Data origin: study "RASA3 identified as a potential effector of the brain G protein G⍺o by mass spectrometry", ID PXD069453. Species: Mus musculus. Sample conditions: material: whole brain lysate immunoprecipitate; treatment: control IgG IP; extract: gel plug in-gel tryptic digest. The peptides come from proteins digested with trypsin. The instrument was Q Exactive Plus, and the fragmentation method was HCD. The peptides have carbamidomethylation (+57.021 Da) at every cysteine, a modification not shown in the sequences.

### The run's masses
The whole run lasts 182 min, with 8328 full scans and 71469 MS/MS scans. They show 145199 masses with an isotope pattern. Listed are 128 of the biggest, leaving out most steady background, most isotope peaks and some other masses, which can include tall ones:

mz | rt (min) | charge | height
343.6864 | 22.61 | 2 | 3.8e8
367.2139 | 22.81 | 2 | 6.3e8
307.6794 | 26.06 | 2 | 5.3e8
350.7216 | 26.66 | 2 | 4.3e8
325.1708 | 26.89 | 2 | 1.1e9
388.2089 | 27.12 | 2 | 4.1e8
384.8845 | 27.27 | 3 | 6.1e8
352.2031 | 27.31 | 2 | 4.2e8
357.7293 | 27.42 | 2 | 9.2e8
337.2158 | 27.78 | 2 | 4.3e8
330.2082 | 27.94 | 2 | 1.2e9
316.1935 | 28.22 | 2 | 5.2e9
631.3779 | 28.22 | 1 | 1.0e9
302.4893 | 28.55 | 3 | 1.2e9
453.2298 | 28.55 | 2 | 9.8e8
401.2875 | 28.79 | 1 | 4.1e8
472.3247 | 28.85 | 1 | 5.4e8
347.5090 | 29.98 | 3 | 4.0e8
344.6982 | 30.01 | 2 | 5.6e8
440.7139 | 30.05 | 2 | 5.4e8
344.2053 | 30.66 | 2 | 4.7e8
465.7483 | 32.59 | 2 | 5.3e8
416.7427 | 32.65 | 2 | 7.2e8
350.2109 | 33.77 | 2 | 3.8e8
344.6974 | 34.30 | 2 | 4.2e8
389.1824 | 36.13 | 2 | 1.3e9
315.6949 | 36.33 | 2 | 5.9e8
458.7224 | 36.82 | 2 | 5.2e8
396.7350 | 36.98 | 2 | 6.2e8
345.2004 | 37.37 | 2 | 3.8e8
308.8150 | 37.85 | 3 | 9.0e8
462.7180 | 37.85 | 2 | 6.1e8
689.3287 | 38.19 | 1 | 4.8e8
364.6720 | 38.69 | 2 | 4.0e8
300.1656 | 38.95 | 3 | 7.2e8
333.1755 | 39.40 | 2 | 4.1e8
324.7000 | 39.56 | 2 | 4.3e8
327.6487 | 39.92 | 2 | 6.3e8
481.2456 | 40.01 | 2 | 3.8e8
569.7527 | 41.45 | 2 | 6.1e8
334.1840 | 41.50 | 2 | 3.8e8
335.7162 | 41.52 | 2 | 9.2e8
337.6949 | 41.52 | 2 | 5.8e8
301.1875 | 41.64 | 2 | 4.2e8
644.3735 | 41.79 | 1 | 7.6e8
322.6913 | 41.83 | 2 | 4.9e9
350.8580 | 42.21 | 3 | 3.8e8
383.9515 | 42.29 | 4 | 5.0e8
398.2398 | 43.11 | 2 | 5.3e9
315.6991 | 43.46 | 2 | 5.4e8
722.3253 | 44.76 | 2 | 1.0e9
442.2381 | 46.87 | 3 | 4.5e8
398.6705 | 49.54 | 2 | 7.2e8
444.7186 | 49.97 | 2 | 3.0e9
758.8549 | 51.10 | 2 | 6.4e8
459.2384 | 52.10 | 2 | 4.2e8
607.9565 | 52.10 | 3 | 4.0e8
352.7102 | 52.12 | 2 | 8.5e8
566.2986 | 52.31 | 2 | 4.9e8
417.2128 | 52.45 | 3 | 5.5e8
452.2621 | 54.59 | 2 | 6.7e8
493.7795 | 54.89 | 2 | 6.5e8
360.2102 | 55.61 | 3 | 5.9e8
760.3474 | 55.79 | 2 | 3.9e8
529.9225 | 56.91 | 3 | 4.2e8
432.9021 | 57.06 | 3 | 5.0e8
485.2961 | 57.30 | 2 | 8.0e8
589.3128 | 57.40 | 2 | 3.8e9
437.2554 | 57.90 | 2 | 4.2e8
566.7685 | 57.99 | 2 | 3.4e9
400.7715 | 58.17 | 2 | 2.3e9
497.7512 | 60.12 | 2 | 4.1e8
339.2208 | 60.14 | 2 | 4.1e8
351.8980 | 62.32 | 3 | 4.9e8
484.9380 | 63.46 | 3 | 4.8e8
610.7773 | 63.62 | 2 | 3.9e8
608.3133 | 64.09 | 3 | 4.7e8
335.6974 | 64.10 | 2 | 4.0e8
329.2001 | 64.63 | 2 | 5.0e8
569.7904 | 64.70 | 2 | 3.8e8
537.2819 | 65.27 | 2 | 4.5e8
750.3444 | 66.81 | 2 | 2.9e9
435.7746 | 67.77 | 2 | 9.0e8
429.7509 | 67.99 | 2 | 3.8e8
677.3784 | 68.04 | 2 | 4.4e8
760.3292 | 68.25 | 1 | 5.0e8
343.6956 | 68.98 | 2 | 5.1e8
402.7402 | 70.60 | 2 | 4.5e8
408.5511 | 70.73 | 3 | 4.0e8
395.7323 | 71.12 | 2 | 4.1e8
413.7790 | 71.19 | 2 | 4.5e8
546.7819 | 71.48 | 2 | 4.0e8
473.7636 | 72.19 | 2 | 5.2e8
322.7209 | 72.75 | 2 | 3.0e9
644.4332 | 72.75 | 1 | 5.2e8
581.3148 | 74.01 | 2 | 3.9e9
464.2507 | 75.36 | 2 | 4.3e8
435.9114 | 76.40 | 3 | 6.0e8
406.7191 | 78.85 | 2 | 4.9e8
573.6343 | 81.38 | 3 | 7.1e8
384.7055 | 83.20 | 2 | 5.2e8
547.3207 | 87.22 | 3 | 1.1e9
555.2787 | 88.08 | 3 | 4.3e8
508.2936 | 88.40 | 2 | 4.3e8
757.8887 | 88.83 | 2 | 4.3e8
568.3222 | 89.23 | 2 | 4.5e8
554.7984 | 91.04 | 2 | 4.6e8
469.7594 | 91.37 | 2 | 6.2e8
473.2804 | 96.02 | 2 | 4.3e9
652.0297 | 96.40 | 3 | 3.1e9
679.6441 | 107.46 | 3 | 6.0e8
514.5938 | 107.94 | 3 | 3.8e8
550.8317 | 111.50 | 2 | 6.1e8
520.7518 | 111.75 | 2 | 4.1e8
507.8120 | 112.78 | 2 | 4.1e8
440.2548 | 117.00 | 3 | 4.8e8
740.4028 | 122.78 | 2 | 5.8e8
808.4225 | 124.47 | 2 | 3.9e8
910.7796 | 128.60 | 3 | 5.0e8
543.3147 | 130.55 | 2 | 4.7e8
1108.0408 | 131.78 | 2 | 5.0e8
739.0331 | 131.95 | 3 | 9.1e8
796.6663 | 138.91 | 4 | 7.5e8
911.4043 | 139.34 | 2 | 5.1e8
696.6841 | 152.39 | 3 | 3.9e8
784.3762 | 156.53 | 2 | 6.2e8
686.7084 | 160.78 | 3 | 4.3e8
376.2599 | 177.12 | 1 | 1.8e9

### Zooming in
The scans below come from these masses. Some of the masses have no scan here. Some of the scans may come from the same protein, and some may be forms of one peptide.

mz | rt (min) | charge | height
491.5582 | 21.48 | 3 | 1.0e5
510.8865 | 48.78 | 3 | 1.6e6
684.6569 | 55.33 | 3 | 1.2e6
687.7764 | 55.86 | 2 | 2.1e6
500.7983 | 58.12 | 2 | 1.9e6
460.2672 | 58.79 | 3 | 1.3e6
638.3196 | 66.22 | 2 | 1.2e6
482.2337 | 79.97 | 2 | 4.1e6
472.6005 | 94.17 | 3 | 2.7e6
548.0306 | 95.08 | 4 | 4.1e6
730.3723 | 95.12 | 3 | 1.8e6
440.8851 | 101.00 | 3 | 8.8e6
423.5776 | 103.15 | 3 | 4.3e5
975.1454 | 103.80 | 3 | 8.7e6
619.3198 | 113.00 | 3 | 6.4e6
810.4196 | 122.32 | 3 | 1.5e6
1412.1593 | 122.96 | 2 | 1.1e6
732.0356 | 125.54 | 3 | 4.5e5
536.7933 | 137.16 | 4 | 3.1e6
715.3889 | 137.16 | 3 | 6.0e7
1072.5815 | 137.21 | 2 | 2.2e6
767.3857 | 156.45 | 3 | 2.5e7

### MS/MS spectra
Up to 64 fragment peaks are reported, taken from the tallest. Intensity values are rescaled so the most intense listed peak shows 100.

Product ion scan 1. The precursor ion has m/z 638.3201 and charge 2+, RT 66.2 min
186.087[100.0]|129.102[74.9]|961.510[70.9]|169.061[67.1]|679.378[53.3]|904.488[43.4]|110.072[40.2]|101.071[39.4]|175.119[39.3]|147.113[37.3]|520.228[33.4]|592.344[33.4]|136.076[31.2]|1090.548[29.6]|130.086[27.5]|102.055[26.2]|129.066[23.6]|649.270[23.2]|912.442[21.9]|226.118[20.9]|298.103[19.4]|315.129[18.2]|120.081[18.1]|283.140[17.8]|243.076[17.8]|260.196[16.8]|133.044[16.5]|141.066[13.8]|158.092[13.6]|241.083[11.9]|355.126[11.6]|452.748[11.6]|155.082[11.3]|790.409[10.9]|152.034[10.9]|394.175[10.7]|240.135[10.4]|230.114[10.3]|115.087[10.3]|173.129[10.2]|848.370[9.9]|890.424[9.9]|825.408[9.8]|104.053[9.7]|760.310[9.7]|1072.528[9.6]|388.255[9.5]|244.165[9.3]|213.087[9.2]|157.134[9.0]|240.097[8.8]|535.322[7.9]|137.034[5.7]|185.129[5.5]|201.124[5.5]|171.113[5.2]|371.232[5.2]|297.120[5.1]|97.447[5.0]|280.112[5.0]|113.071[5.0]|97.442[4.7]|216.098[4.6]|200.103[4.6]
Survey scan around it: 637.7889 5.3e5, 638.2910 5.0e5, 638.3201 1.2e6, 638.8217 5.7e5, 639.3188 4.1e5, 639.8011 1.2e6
Peptide call: GQEGPQSGFQLK
Reliability: 0.99
Peak identities:
* 101.071 = imm. Q
* 102.055 = imm. E
* 120.081 = imm. F
* 129.102 = y1-H2O
* 130.086 = y1-NH3
* 147.113 = y1
* 155.082 = internal GP
* 158.092 = a2
* 169.061 = b2-NH3
* 186.087 = b2
* 216.098 = internal QS
* 226.118 = internal PQ
* 260.196 = y2
* 283.140 = internal GPQ
* 297.120 = b3-H2O
* 298.103 = b3-NH3
* 315.129 = b3
* 355.126 = b4-NH3
* 371.232 = y3-NH3
* 388.255 = y3
* 452.748 = y8 2+
* 535.322 = y4
* 592.344 = y5
* 679.378 = y6
* 790.409 = y7-NH3
* 904.488 = y8
* 961.510 = y9
* 1090.548 = y10

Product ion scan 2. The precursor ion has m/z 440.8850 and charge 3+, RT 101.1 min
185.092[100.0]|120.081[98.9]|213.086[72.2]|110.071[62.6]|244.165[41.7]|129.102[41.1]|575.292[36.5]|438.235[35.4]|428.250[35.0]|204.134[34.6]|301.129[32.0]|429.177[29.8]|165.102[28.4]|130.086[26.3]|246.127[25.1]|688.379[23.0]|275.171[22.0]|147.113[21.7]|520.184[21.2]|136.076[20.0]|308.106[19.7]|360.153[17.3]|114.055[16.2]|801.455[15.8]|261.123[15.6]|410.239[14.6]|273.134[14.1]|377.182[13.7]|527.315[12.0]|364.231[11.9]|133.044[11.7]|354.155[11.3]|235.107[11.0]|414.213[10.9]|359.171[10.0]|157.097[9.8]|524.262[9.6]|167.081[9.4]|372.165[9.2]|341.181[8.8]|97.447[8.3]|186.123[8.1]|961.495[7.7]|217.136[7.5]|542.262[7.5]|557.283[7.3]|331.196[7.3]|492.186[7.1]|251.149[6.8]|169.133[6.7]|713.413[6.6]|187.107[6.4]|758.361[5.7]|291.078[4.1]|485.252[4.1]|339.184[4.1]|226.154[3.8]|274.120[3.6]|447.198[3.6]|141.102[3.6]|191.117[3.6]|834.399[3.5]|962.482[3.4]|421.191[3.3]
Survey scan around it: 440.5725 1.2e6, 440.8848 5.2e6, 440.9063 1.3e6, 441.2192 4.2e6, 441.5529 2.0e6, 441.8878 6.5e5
Peptide call: none found

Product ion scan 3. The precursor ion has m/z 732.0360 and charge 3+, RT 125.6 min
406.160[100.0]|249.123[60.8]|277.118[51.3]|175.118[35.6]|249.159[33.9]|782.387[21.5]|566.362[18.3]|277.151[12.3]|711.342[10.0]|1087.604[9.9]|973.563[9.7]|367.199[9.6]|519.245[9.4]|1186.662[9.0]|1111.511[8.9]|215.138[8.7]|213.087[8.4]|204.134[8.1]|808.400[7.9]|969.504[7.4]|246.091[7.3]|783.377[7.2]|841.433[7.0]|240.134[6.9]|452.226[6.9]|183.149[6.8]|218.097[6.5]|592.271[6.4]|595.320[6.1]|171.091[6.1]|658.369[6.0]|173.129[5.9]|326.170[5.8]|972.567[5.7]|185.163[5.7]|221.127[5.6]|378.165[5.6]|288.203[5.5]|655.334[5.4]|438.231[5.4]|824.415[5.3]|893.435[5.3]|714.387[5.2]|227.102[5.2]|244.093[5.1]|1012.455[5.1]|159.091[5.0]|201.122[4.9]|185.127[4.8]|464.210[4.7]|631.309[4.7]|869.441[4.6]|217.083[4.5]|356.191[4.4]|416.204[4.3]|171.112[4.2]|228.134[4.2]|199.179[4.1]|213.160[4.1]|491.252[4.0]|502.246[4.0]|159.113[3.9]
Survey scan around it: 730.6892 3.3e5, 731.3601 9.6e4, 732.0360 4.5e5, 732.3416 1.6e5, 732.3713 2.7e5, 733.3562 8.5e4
Peptide call: EKGQGLLDQISNQASWAYGK selected as M+1
Reliability: 0.90
Peak identities:
* 159.091 = imm. W
* 204.134 = y2
* 240.134 = b2-H2O
* 367.199 = y3
* 438.231 = y4
* 595.320 = b6-H2O
* 711.342 = y6
* 782.387 = y7
* 824.415 = b8-NH3
* 841.433 = b8
* 869.441 = b16-H2O 2+
* 969.504 = b9
* 1111.511 = y10

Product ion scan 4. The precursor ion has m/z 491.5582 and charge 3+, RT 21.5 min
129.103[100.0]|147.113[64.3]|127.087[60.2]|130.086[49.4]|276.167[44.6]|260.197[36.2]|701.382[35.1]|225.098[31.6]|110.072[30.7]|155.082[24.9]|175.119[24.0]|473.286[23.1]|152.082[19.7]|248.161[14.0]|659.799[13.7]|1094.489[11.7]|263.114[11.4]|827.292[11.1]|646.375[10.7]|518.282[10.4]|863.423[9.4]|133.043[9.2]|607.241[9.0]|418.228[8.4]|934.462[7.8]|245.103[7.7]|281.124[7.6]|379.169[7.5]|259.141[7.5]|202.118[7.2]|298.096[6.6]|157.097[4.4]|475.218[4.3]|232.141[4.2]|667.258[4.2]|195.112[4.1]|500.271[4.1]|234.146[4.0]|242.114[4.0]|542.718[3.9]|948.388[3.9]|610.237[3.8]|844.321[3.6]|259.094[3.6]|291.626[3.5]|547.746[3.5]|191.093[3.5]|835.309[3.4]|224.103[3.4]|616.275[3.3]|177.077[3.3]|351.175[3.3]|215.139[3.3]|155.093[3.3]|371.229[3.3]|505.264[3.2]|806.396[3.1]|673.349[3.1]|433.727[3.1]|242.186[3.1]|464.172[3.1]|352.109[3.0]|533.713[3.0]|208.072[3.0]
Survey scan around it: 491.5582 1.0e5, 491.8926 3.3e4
Peptide call: GPSHCAGCKEEIK
Reliability: 0.99
Peak identities:
* 110.072 = imm. H
* 127.087 = a2
* 129.103 = y1-H2O
* 130.086 = y1-NH3
* 133.043 = imm. C(cam)
* 147.113 = y1
* 155.082 = b2
* 224.103 = b3-H2O
* 225.098 = internal SH
* 242.114 = b3
* 242.186 = y2-H2O
* 259.094 = internal EE
* 260.197 = y2
* 298.096 = internal HC
* 351.175 = a4
* 371.229 = y3-H2O
* 379.169 = b4
* 500.271 = y4-H2O
* 518.282 = y4
* 533.713 = b10-H2O 2+
* 542.718 = b10 2+
* 547.746 = y9 2+
* 607.241 = b11 2+
* 610.237 = b6
* 616.275 = y10 2+
* 646.375 = y5
* 659.799 = y11 2+
* 667.258 = b7
* 806.396 = y6
* 827.292 = b8
* 863.423 = y7
* 934.462 = y8
* 1094.489 = y9

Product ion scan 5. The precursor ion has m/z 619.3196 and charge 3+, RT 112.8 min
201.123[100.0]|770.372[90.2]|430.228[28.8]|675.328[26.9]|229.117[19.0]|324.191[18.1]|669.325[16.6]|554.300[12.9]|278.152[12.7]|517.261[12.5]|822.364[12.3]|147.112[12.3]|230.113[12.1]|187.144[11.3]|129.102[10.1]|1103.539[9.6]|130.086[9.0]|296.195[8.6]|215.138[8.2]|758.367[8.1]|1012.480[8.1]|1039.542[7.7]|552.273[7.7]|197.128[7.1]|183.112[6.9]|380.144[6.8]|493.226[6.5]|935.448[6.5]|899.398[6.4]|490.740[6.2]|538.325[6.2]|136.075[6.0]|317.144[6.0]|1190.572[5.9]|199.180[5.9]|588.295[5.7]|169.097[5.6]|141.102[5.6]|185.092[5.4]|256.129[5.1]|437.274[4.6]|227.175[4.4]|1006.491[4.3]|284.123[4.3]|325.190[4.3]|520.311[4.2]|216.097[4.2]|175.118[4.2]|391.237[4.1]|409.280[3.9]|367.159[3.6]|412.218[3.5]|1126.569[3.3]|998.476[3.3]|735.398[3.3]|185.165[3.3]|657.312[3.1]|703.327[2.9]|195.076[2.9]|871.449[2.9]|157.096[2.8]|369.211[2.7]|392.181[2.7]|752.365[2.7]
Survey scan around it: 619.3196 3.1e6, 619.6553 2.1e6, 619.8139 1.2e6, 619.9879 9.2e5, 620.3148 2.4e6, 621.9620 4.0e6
Peptide call: (pyro)-QIVLTQSPALM(ox)SASPGEK
Reliability: 0.95
Peak identities:
* 129.102 = y1-H2O
* 130.086 = y1-NH3
* 147.112 = y1
* 197.128 = a2
* 256.129 = internal SPA
* 284.123 = internal PGE
* 296.195 = a3
* 317.144 = internal TQS
* 324.191 = b3
* 369.211 = internal SPAL
* 409.280 = a4
* 412.218 = y4-H2O
* 430.228 = y4
* 437.274 = b4
* 517.261 = y5
* 520.311 = b5-H2O
* 538.325 = b5
* 552.273 = y11 2+
* 588.295 = y6
* 657.312 = y7-H2O
* 675.328 = y7
* 735.398 = b7-H2O
* 758.367 = y15-NH3 2+
* 822.364 = y8
* 871.449 = y9-CH4SO
* 935.448 = y9
* 1006.491 = y10
* 1039.542 = y11-CH4SO
* 1103.539 = y11
* 1126.569 = y12-CH4SO
* 1190.572 = y12

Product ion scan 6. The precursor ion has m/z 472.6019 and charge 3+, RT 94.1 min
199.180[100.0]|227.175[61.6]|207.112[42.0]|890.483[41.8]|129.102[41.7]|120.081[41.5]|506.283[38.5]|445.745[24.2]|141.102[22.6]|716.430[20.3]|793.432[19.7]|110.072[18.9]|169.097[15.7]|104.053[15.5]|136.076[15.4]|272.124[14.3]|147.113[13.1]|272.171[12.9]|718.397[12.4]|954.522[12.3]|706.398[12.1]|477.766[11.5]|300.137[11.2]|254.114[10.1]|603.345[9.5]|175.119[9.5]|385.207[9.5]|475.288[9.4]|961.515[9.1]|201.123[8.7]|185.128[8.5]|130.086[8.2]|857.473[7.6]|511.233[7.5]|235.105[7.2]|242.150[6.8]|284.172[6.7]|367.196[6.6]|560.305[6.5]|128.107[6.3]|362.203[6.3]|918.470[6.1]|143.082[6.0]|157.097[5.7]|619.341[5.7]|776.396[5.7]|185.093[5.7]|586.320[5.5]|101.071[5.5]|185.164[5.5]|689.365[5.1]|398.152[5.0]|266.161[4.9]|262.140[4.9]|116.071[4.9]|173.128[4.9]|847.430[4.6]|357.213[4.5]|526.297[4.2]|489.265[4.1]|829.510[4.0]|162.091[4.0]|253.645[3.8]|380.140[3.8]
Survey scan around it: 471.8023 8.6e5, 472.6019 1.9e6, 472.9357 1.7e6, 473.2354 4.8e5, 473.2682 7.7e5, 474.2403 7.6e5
Peptide call: LIMPAPSSLPHPR
Reliability: 0.90
Peak identities:
* 104.053 = imm. M
* 110.072 = imm. H
* 141.102 = internal PA-CO
* 157.097 = internal PS-CO
* 169.097 = internal PA
* 173.128 = internal SL-CO
* 175.119 = y1
* 185.093 = internal PS
* 199.180 = a2
* 201.123 = internal SL
* 227.175 = b2
* 253.645 = y4 2+
* 254.114 = internal PSS-H2O
* 272.124 = internal PSS
* 272.171 = y2
* 300.137 = internal MPA
* 385.207 = internal PSSL
* 445.745 = y8 2+
* 506.283 = y4
* 706.398 = y6
* 793.432 = y7
* 890.483 = y8
* 961.515 = y9

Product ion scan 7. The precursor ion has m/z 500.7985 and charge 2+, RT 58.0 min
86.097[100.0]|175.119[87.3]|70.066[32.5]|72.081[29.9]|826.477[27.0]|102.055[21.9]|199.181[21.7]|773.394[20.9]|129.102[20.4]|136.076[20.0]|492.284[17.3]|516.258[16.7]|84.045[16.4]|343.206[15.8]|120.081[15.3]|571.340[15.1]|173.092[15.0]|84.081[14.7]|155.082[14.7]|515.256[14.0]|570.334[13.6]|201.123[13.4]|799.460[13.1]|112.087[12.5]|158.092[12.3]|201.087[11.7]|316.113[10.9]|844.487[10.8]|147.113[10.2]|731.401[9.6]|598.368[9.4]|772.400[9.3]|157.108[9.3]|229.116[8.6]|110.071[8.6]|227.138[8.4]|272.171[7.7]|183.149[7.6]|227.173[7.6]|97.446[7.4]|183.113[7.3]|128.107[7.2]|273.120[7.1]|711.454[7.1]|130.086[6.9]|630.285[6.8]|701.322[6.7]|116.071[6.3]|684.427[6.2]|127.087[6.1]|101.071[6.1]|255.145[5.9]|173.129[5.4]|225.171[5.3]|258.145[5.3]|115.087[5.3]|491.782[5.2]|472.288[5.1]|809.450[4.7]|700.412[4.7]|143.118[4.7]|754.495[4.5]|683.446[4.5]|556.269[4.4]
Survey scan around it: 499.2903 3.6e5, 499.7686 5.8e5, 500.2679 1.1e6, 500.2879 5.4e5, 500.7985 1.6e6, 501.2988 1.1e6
Peptide call: RLTGGLLDR
Reliability: 0.98
Peak identities:
* 86.097 = imm. L/I
* 112.087 = imm. R-NH3
* 157.108 = y1-H2O
* 158.092 = y1-NH3
* 175.119 = y1
* 273.120 = y2-NH3
* 492.284 = parent-NH3 2+
* 598.368 = b6
* 711.454 = b7
* 731.401 = y7
* 809.450 = b8-NH3
* 826.477 = b8
* 844.487 = y8

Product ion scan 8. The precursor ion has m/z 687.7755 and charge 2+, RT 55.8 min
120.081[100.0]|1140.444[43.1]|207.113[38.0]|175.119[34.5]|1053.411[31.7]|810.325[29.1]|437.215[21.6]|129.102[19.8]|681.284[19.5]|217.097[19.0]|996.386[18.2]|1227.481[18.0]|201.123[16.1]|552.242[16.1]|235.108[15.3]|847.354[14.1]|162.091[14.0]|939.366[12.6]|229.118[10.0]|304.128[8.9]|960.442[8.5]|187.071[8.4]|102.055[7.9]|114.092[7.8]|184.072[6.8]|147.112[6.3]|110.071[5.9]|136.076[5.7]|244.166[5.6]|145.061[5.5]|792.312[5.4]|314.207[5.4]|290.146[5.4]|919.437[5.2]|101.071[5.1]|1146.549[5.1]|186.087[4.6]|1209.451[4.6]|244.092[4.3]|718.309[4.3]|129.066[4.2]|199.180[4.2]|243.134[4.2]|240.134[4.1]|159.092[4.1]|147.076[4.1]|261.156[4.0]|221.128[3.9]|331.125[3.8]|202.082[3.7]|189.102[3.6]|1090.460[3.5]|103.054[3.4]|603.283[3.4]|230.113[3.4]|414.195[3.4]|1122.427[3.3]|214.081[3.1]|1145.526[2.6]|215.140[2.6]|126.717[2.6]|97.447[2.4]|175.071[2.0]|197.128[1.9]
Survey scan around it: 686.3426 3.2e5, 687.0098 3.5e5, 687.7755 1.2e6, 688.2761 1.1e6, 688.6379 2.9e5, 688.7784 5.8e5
Peptide call: FSSGGEEEDFDR
Reliability: 0.99
Peak identities:
* 102.055 = imm. E
* 120.081 = imm. F
* 145.061 = internal SG
* 147.076 = internal SS-CO
* 175.071 = internal SS
* 175.119 = y1
* 184.072 = internal SGG-H2O
* 187.071 = internal GE
* 202.082 = internal SGG
* 207.113 = a2
* 217.097 = b2-H2O
* 235.108 = b2
* 244.092 = internal GGE
* 290.146 = y2
* 304.128 = b3-H2O
* 331.125 = internal SGGE
* 437.215 = y3
* 552.242 = y4
* 681.284 = y5
* 792.312 = y6-H2O
* 810.325 = y6
* 939.366 = y7
* 996.386 = y8
* 1053.411 = y9
* 1122.427 = y10-H2O
* 1140.444 = y10
* 1227.481 = y11

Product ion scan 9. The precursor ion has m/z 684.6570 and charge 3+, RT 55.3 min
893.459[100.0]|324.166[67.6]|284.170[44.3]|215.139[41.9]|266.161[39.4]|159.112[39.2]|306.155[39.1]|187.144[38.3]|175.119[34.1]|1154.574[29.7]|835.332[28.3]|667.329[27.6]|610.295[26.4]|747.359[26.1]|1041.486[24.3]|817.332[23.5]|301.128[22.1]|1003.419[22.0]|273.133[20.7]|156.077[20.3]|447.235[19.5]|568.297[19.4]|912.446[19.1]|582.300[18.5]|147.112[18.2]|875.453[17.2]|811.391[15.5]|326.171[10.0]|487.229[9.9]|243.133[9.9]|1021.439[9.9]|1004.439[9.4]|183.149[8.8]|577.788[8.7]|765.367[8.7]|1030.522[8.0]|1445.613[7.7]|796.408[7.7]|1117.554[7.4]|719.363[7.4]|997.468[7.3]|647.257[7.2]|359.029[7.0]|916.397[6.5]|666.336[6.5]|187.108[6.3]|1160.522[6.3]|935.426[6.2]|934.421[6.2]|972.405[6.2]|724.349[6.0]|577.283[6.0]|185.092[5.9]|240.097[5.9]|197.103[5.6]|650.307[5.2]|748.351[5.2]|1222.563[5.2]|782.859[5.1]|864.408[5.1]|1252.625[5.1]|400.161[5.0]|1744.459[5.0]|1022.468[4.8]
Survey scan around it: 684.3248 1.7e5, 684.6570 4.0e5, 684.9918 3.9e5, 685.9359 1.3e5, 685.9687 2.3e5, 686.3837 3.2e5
Peptide call: SVHYCSTVSHPLDFHHK selected as M+1
Reliability: 0.99
Peak identities:
* 147.112 = y1
* 159.112 = a2
* 187.108 = b2
* 266.161 = y2-H2O
* 273.133 = internal HY-CO
* 284.170 = y2
* 301.128 = internal HY
* 306.155 = b3-H2O
* 324.166 = b3
* 326.171 = internal PLD
* 400.161 = internal DFH
* 447.235 = y7 2+
* 487.229 = b4
* 568.297 = y4
* 610.295 = internal PLDFH
* 647.257 = b5
* 747.359 = internal PLDFHH
* 782.859 = y13 2+
* 796.408 = y6
* 817.332 = b7-H2O
* 835.332 = b7
* 864.408 = y14 2+
* 875.453 = y7-H2O
* 893.459 = y7
* 916.397 = b8-H2O
* 934.421 = b8
* 935.426 = b8 isotope
* 1003.419 = b9-H2O
* 1021.439 = b9
* 1030.522 = y8
* 1117.554 = y9

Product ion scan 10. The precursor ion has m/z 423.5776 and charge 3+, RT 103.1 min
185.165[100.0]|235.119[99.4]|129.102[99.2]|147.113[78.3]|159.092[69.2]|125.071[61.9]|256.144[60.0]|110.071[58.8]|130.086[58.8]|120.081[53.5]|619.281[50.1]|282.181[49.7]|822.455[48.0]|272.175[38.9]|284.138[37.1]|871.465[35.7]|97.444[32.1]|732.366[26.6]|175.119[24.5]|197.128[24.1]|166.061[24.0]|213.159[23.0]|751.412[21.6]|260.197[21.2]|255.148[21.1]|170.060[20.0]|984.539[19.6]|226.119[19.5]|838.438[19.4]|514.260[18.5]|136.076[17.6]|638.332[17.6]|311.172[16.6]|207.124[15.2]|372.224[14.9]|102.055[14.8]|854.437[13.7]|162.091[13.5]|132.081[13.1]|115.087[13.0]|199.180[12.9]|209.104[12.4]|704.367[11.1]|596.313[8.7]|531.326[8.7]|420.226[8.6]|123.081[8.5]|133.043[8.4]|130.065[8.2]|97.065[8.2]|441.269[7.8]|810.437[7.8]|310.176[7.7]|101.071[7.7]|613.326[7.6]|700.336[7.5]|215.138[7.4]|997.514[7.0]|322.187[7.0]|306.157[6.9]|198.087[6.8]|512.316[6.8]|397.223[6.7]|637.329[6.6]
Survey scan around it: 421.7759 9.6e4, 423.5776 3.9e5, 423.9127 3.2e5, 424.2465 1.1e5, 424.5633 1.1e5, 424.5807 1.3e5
Peptide call: LVPHAIAFCLK
Reliability: 0.99
Peak identities:
* 110.071 = imm. H
* 120.081 = imm. F
* 129.102 = y1-H2O
* 130.086 = y1-NH3
* 133.043 = imm. C(cam)
* 147.113 = y1
* 185.165 = a2
* 213.159 = b2
* 260.197 = y2
* 306.157 = internal PHA
* 322.187 = internal HAI
* 420.226 = y3
* 638.332 = y5
* 751.412 = y6
* 822.455 = y7

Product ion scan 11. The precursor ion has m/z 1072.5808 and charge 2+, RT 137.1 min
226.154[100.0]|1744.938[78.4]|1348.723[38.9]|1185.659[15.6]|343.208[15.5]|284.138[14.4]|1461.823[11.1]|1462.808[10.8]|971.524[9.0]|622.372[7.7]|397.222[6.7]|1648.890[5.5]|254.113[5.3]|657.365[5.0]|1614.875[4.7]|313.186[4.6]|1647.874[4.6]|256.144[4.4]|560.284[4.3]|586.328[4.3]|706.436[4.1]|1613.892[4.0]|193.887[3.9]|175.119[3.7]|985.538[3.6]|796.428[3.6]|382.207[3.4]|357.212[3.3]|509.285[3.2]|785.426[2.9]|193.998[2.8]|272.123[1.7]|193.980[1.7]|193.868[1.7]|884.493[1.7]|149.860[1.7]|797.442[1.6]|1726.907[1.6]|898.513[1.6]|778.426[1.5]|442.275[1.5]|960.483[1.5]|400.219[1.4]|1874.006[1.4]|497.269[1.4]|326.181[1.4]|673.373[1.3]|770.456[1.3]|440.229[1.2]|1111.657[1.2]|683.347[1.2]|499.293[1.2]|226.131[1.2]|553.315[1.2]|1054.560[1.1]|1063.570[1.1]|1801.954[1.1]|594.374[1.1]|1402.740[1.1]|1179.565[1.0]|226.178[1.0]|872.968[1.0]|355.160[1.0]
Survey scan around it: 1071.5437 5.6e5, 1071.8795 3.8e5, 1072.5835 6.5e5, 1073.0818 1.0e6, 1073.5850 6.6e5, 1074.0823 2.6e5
Peptide call: SSPKPWIYLTSNLASGVPAR
Reliability: 0.99
Peak identities:
* 175.119 = y1
* 226.154 = internal PK
* 254.113 = b3-H2O
* 256.144 = internal PW-CO
* 272.123 = b3
* 284.138 = internal PW
* 313.186 = internal SPK
* 326.181 = y3-NH3
* 343.208 = y3
* 382.207 = b4-H2O
* 397.222 = internal PWI
* 400.219 = b4
* 442.275 = y4
* 497.269 = b5
* 499.293 = y5
* 509.285 = internal PKPW
* 560.284 = internal PWIY
* 586.328 = y6
* 622.372 = internal PKPWI
* 657.365 = y7
* 673.373 = internal PWIYL
* 683.347 = b6
* 770.456 = y8
* 778.426 = b7-H2O
* 796.428 = b7
* 872.968 = y16 2+
* 884.493 = y9
* 971.524 = y10
* 1054.560 = b9-H2O
* 1063.570 = parent-H2O 2+
* 1185.659 = y12
* 1348.723 = y13
* 1461.823 = y14
* 1647.874 = y15
* 1648.890 = y15 isotope
* 1726.907 = y16-H2O
* 1744.938 = y16
* 1801.954 = b17

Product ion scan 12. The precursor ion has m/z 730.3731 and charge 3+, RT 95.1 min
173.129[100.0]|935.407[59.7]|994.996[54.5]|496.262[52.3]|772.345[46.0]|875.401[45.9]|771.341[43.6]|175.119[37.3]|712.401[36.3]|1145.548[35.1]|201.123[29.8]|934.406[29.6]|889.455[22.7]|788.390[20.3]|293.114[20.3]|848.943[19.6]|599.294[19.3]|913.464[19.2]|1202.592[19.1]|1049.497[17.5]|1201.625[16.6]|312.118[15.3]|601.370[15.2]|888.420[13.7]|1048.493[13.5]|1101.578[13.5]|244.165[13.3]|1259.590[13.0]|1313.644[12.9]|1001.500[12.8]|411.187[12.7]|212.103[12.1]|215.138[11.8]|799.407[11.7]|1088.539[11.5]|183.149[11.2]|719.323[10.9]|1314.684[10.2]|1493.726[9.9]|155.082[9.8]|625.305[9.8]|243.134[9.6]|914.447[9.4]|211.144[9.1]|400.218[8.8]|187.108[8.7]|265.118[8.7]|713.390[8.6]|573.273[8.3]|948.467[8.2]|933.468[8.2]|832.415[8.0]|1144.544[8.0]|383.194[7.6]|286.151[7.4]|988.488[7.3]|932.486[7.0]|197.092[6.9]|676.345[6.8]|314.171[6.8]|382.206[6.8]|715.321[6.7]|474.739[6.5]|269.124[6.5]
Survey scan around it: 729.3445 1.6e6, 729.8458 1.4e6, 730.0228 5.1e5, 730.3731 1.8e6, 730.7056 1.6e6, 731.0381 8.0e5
Peptide call: SIYEVQRPDLISYEPHSR
Reliability: 0.99
Peak identities:
* 173.129 = a2
* 175.119 = y1
* 201.123 = b2
* 265.118 = internal YE-CO
* 293.114 = internal YE
* 496.262 = y4
* 625.305 = y5
* 771.341 = y6-NH3
* 799.407 = y13 2+
* 848.943 = y14 2+
* 875.401 = y7
* 913.464 = y15 2+
* 988.488 = y8
* 994.996 = y16 2+
* 1088.539 = b9
* 1101.578 = y9
* 1201.625 = b10
* 1313.644 = y11

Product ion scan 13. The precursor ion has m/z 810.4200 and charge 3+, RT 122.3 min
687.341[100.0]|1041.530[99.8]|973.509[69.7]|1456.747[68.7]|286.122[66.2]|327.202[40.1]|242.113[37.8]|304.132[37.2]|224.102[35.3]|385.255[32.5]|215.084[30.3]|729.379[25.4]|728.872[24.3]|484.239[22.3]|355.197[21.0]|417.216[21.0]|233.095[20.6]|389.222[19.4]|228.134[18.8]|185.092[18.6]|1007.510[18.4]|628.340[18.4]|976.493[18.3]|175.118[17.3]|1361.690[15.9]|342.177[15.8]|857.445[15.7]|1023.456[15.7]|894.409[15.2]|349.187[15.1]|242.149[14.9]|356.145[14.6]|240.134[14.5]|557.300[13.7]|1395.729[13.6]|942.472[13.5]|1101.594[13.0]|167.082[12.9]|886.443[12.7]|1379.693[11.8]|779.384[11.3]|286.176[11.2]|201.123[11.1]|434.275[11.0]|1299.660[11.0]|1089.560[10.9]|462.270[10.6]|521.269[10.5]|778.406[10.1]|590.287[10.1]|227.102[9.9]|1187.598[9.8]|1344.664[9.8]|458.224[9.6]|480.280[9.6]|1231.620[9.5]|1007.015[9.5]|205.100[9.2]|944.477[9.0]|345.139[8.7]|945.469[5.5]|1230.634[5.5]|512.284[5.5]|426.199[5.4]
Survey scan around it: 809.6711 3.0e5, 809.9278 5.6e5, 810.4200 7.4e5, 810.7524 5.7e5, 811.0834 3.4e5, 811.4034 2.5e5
Peptide call: MTAILQTDVPEEKPFQTDLPR
Reliability: 0.98
Peak identities:
* 175.118 = y1
* 205.100 = a2
* 215.084 = b2-H2O
* 233.095 = b2
* 286.122 = b3-H2O
* 286.176 = internal TAI
* 304.132 = b3
* 345.139 = internal QTD
* 355.197 = internal EKP
* 356.145 = internal PEE
* 385.255 = y3
* 389.222 = a4
* 417.216 = b4
* 458.224 = internal LQTD
* 484.239 = internal PEEK
* 512.284 = b5-H2O
* 728.872 = b13 2+
* 729.379 = y6
* 778.406 = y13 2+
* 886.443 = y15 2+
* 973.509 = b9
* 1007.015 = y17 2+
* 1007.510 = y17 2+ isotope
* 1101.594 = y9
* 1230.634 = y10
* 1456.747 = b13

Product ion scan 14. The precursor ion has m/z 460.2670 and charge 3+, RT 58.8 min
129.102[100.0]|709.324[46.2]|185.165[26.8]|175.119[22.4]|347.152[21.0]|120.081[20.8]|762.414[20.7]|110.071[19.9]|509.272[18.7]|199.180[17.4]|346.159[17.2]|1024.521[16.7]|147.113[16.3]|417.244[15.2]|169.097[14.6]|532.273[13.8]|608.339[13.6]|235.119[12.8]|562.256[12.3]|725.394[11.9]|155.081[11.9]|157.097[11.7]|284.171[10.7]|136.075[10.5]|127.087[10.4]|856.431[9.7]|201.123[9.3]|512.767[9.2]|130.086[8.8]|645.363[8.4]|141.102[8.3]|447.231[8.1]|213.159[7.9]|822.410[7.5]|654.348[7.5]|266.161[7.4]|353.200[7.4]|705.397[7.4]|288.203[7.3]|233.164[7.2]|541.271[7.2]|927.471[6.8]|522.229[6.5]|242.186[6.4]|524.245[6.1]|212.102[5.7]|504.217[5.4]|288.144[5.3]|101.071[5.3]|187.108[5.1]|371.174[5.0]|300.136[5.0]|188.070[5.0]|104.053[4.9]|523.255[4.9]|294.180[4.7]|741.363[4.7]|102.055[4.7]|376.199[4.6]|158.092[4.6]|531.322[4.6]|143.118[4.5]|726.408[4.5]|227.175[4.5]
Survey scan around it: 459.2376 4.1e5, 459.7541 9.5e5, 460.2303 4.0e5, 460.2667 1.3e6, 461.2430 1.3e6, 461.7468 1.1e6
Peptide call: ILKPAMALQEHK
Reliability: 0.99
Peak identities:
* 101.071 = imm. Q
* 102.055 = imm. E
* 104.053 = imm. M
* 110.071 = imm. H
* 129.102 = y1-H2O
* 130.086 = y1-NH3
* 147.113 = y1
* 199.180 = a2
* 227.175 = b2
* 266.161 = y2-H2O
* 284.171 = y2
* 300.136 = internal PAM
* 371.174 = internal PAMA
* 512.767 = y9 2+
* 523.255 = y4-H2O
* 524.245 = y4-NH3
* 541.271 = y4
* 654.348 = y5
* 725.394 = y6
* 856.431 = y7
* 927.471 = y8
* 1024.521 = y9

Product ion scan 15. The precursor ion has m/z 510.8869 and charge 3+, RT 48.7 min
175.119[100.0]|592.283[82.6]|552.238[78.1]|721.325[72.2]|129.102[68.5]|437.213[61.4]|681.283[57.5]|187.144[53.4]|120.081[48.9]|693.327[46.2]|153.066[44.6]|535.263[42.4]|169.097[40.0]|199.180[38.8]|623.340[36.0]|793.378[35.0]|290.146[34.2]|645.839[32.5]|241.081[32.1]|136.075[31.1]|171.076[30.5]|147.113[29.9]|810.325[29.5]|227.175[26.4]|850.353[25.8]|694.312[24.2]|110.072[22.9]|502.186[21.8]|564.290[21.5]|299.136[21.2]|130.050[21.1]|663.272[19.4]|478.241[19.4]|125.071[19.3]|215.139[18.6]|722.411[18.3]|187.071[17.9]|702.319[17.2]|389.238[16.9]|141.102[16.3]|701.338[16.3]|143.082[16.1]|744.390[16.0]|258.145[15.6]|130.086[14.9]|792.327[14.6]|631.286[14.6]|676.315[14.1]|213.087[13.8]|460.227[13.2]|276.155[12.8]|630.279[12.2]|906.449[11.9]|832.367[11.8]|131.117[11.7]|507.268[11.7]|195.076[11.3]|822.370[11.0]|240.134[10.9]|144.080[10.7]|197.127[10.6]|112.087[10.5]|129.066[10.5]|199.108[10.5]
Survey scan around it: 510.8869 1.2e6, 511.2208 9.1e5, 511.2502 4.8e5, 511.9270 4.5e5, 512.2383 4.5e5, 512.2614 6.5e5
Relative to scan 8, this peptide measures about 156.10 Da heavier. Shared peaks include that scan's y1, y2, y3, y4, y5 and y6.
Peptide call: RFSSGGEEEDFDR
Reliability: 0.99
Peak identities:
* 112.087 = imm. R-NH3
* 120.081 = imm. F
* 144.080 = b2-NH3 2+
* 175.119 = y1
* 187.071 = internal GE
* 290.146 = y2
* 437.213 = y3
* 460.227 = b4-H2O
* 478.241 = b4
* 507.268 = a5
* 535.263 = b5
* 552.238 = y4
* 564.290 = a6
* 592.283 = b6
* 663.272 = y5-H2O
* 681.283 = y5
* 693.327 = a7
* 721.325 = b7
* 810.325 = y6

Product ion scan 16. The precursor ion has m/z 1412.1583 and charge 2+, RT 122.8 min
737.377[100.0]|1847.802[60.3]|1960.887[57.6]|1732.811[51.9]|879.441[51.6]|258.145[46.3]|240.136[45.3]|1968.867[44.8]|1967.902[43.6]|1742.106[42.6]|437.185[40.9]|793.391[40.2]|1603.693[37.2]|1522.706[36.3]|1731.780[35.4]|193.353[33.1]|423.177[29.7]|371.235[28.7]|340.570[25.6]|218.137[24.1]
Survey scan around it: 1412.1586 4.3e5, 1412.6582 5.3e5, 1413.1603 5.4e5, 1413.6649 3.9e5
Peptide call: EKLCYVALDFEQEM(ox)ATAASSSSLEK
Reliability: 0.90
Peak identities:
* 240.136 = b2-H2O
* 258.145 = b2
* 371.235 = b3
* 437.185 = internal LCY
* 737.377 = y7
* 793.391 = b6
* 879.441 = y9
* 1731.780 = y16

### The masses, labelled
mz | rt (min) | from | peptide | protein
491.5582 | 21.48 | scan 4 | GPSHCAGCKEEIK | Ablim3
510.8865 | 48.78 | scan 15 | RFSSGGEEEDFDR | Ablim3
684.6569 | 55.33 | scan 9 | SVHYCSTVSHPLDFHHK selected as M+1 | Sorbs1
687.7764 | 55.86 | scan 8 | FSSGGEEEDFDR | Ablim3
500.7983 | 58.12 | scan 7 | RLTGGLLDR | Ank3
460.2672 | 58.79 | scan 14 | ILKPAMALQEHK | Ank3
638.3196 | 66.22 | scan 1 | GQEGPQSGFQLK | Ank3
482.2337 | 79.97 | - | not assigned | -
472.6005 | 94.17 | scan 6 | LIMPAPSSLPHPR | Sorbs1
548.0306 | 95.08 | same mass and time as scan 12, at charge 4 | SIYEVQRPDLISYEPHSR | Ablim3
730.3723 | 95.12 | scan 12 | SIYEVQRPDLISYEPHSR | Ablim3
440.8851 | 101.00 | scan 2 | not assigned | -
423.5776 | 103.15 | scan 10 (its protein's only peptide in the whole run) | LVPHAIAFCLK | Camsap3 (rests on one peptide)
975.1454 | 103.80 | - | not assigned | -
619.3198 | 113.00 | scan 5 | (pyro)-QIVLTQSPALM(ox)SASPGEK | Igkv4-68
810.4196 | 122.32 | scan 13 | MTAILQTDVPEEKPFQTDLPR | Ank3
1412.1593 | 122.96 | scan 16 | EKLCYVALDFEQEM(ox)ATAASSSSLEK | Actb (or a close relative)
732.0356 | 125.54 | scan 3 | EKGQGLLDQISNQASWAYGK selected as M+1 | Sestd1
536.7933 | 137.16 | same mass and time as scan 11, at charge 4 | SSPKPWIYLTSNLASGVPAR | Igkv4-68
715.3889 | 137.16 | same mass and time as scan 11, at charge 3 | SSPKPWIYLTSNLASGVPAR | Igkv4-68
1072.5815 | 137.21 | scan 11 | SSPKPWIYLTSNLASGVPAR | Igkv4-68
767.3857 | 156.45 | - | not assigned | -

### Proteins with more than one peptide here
- Scans 1, 7, 13 and 14: 4 peptides of 480-kDa ankyrinG (Ank3, W6PPR4). These scans cover residues 1914-1934, 2057-2068, 2691-2702 and 4172-4180 of its 4332 residues.
- Scans 4, 8, 12 and 15: 4 peptides of Actin-binding LIM protein 3 (Ablim3, Q69ZX8). These scans cover residues 147-159, 317-334 and 500-512 of its 682 residues.
- Scans 5 and 11: 2 peptides of Immunoglobulin kappa variable 4-68 (Igkv4-68, A0A0B4J1I7). These scans cover residues 23-40 and 63-82 of its 117 residues.
- Scans 6 and 9: 2 peptides of Sorbin and SH3 domain containing 1 (Sorbs1, A0A668KL65). These scans cover residues 638-650 and 896-912 of its 1005 residues.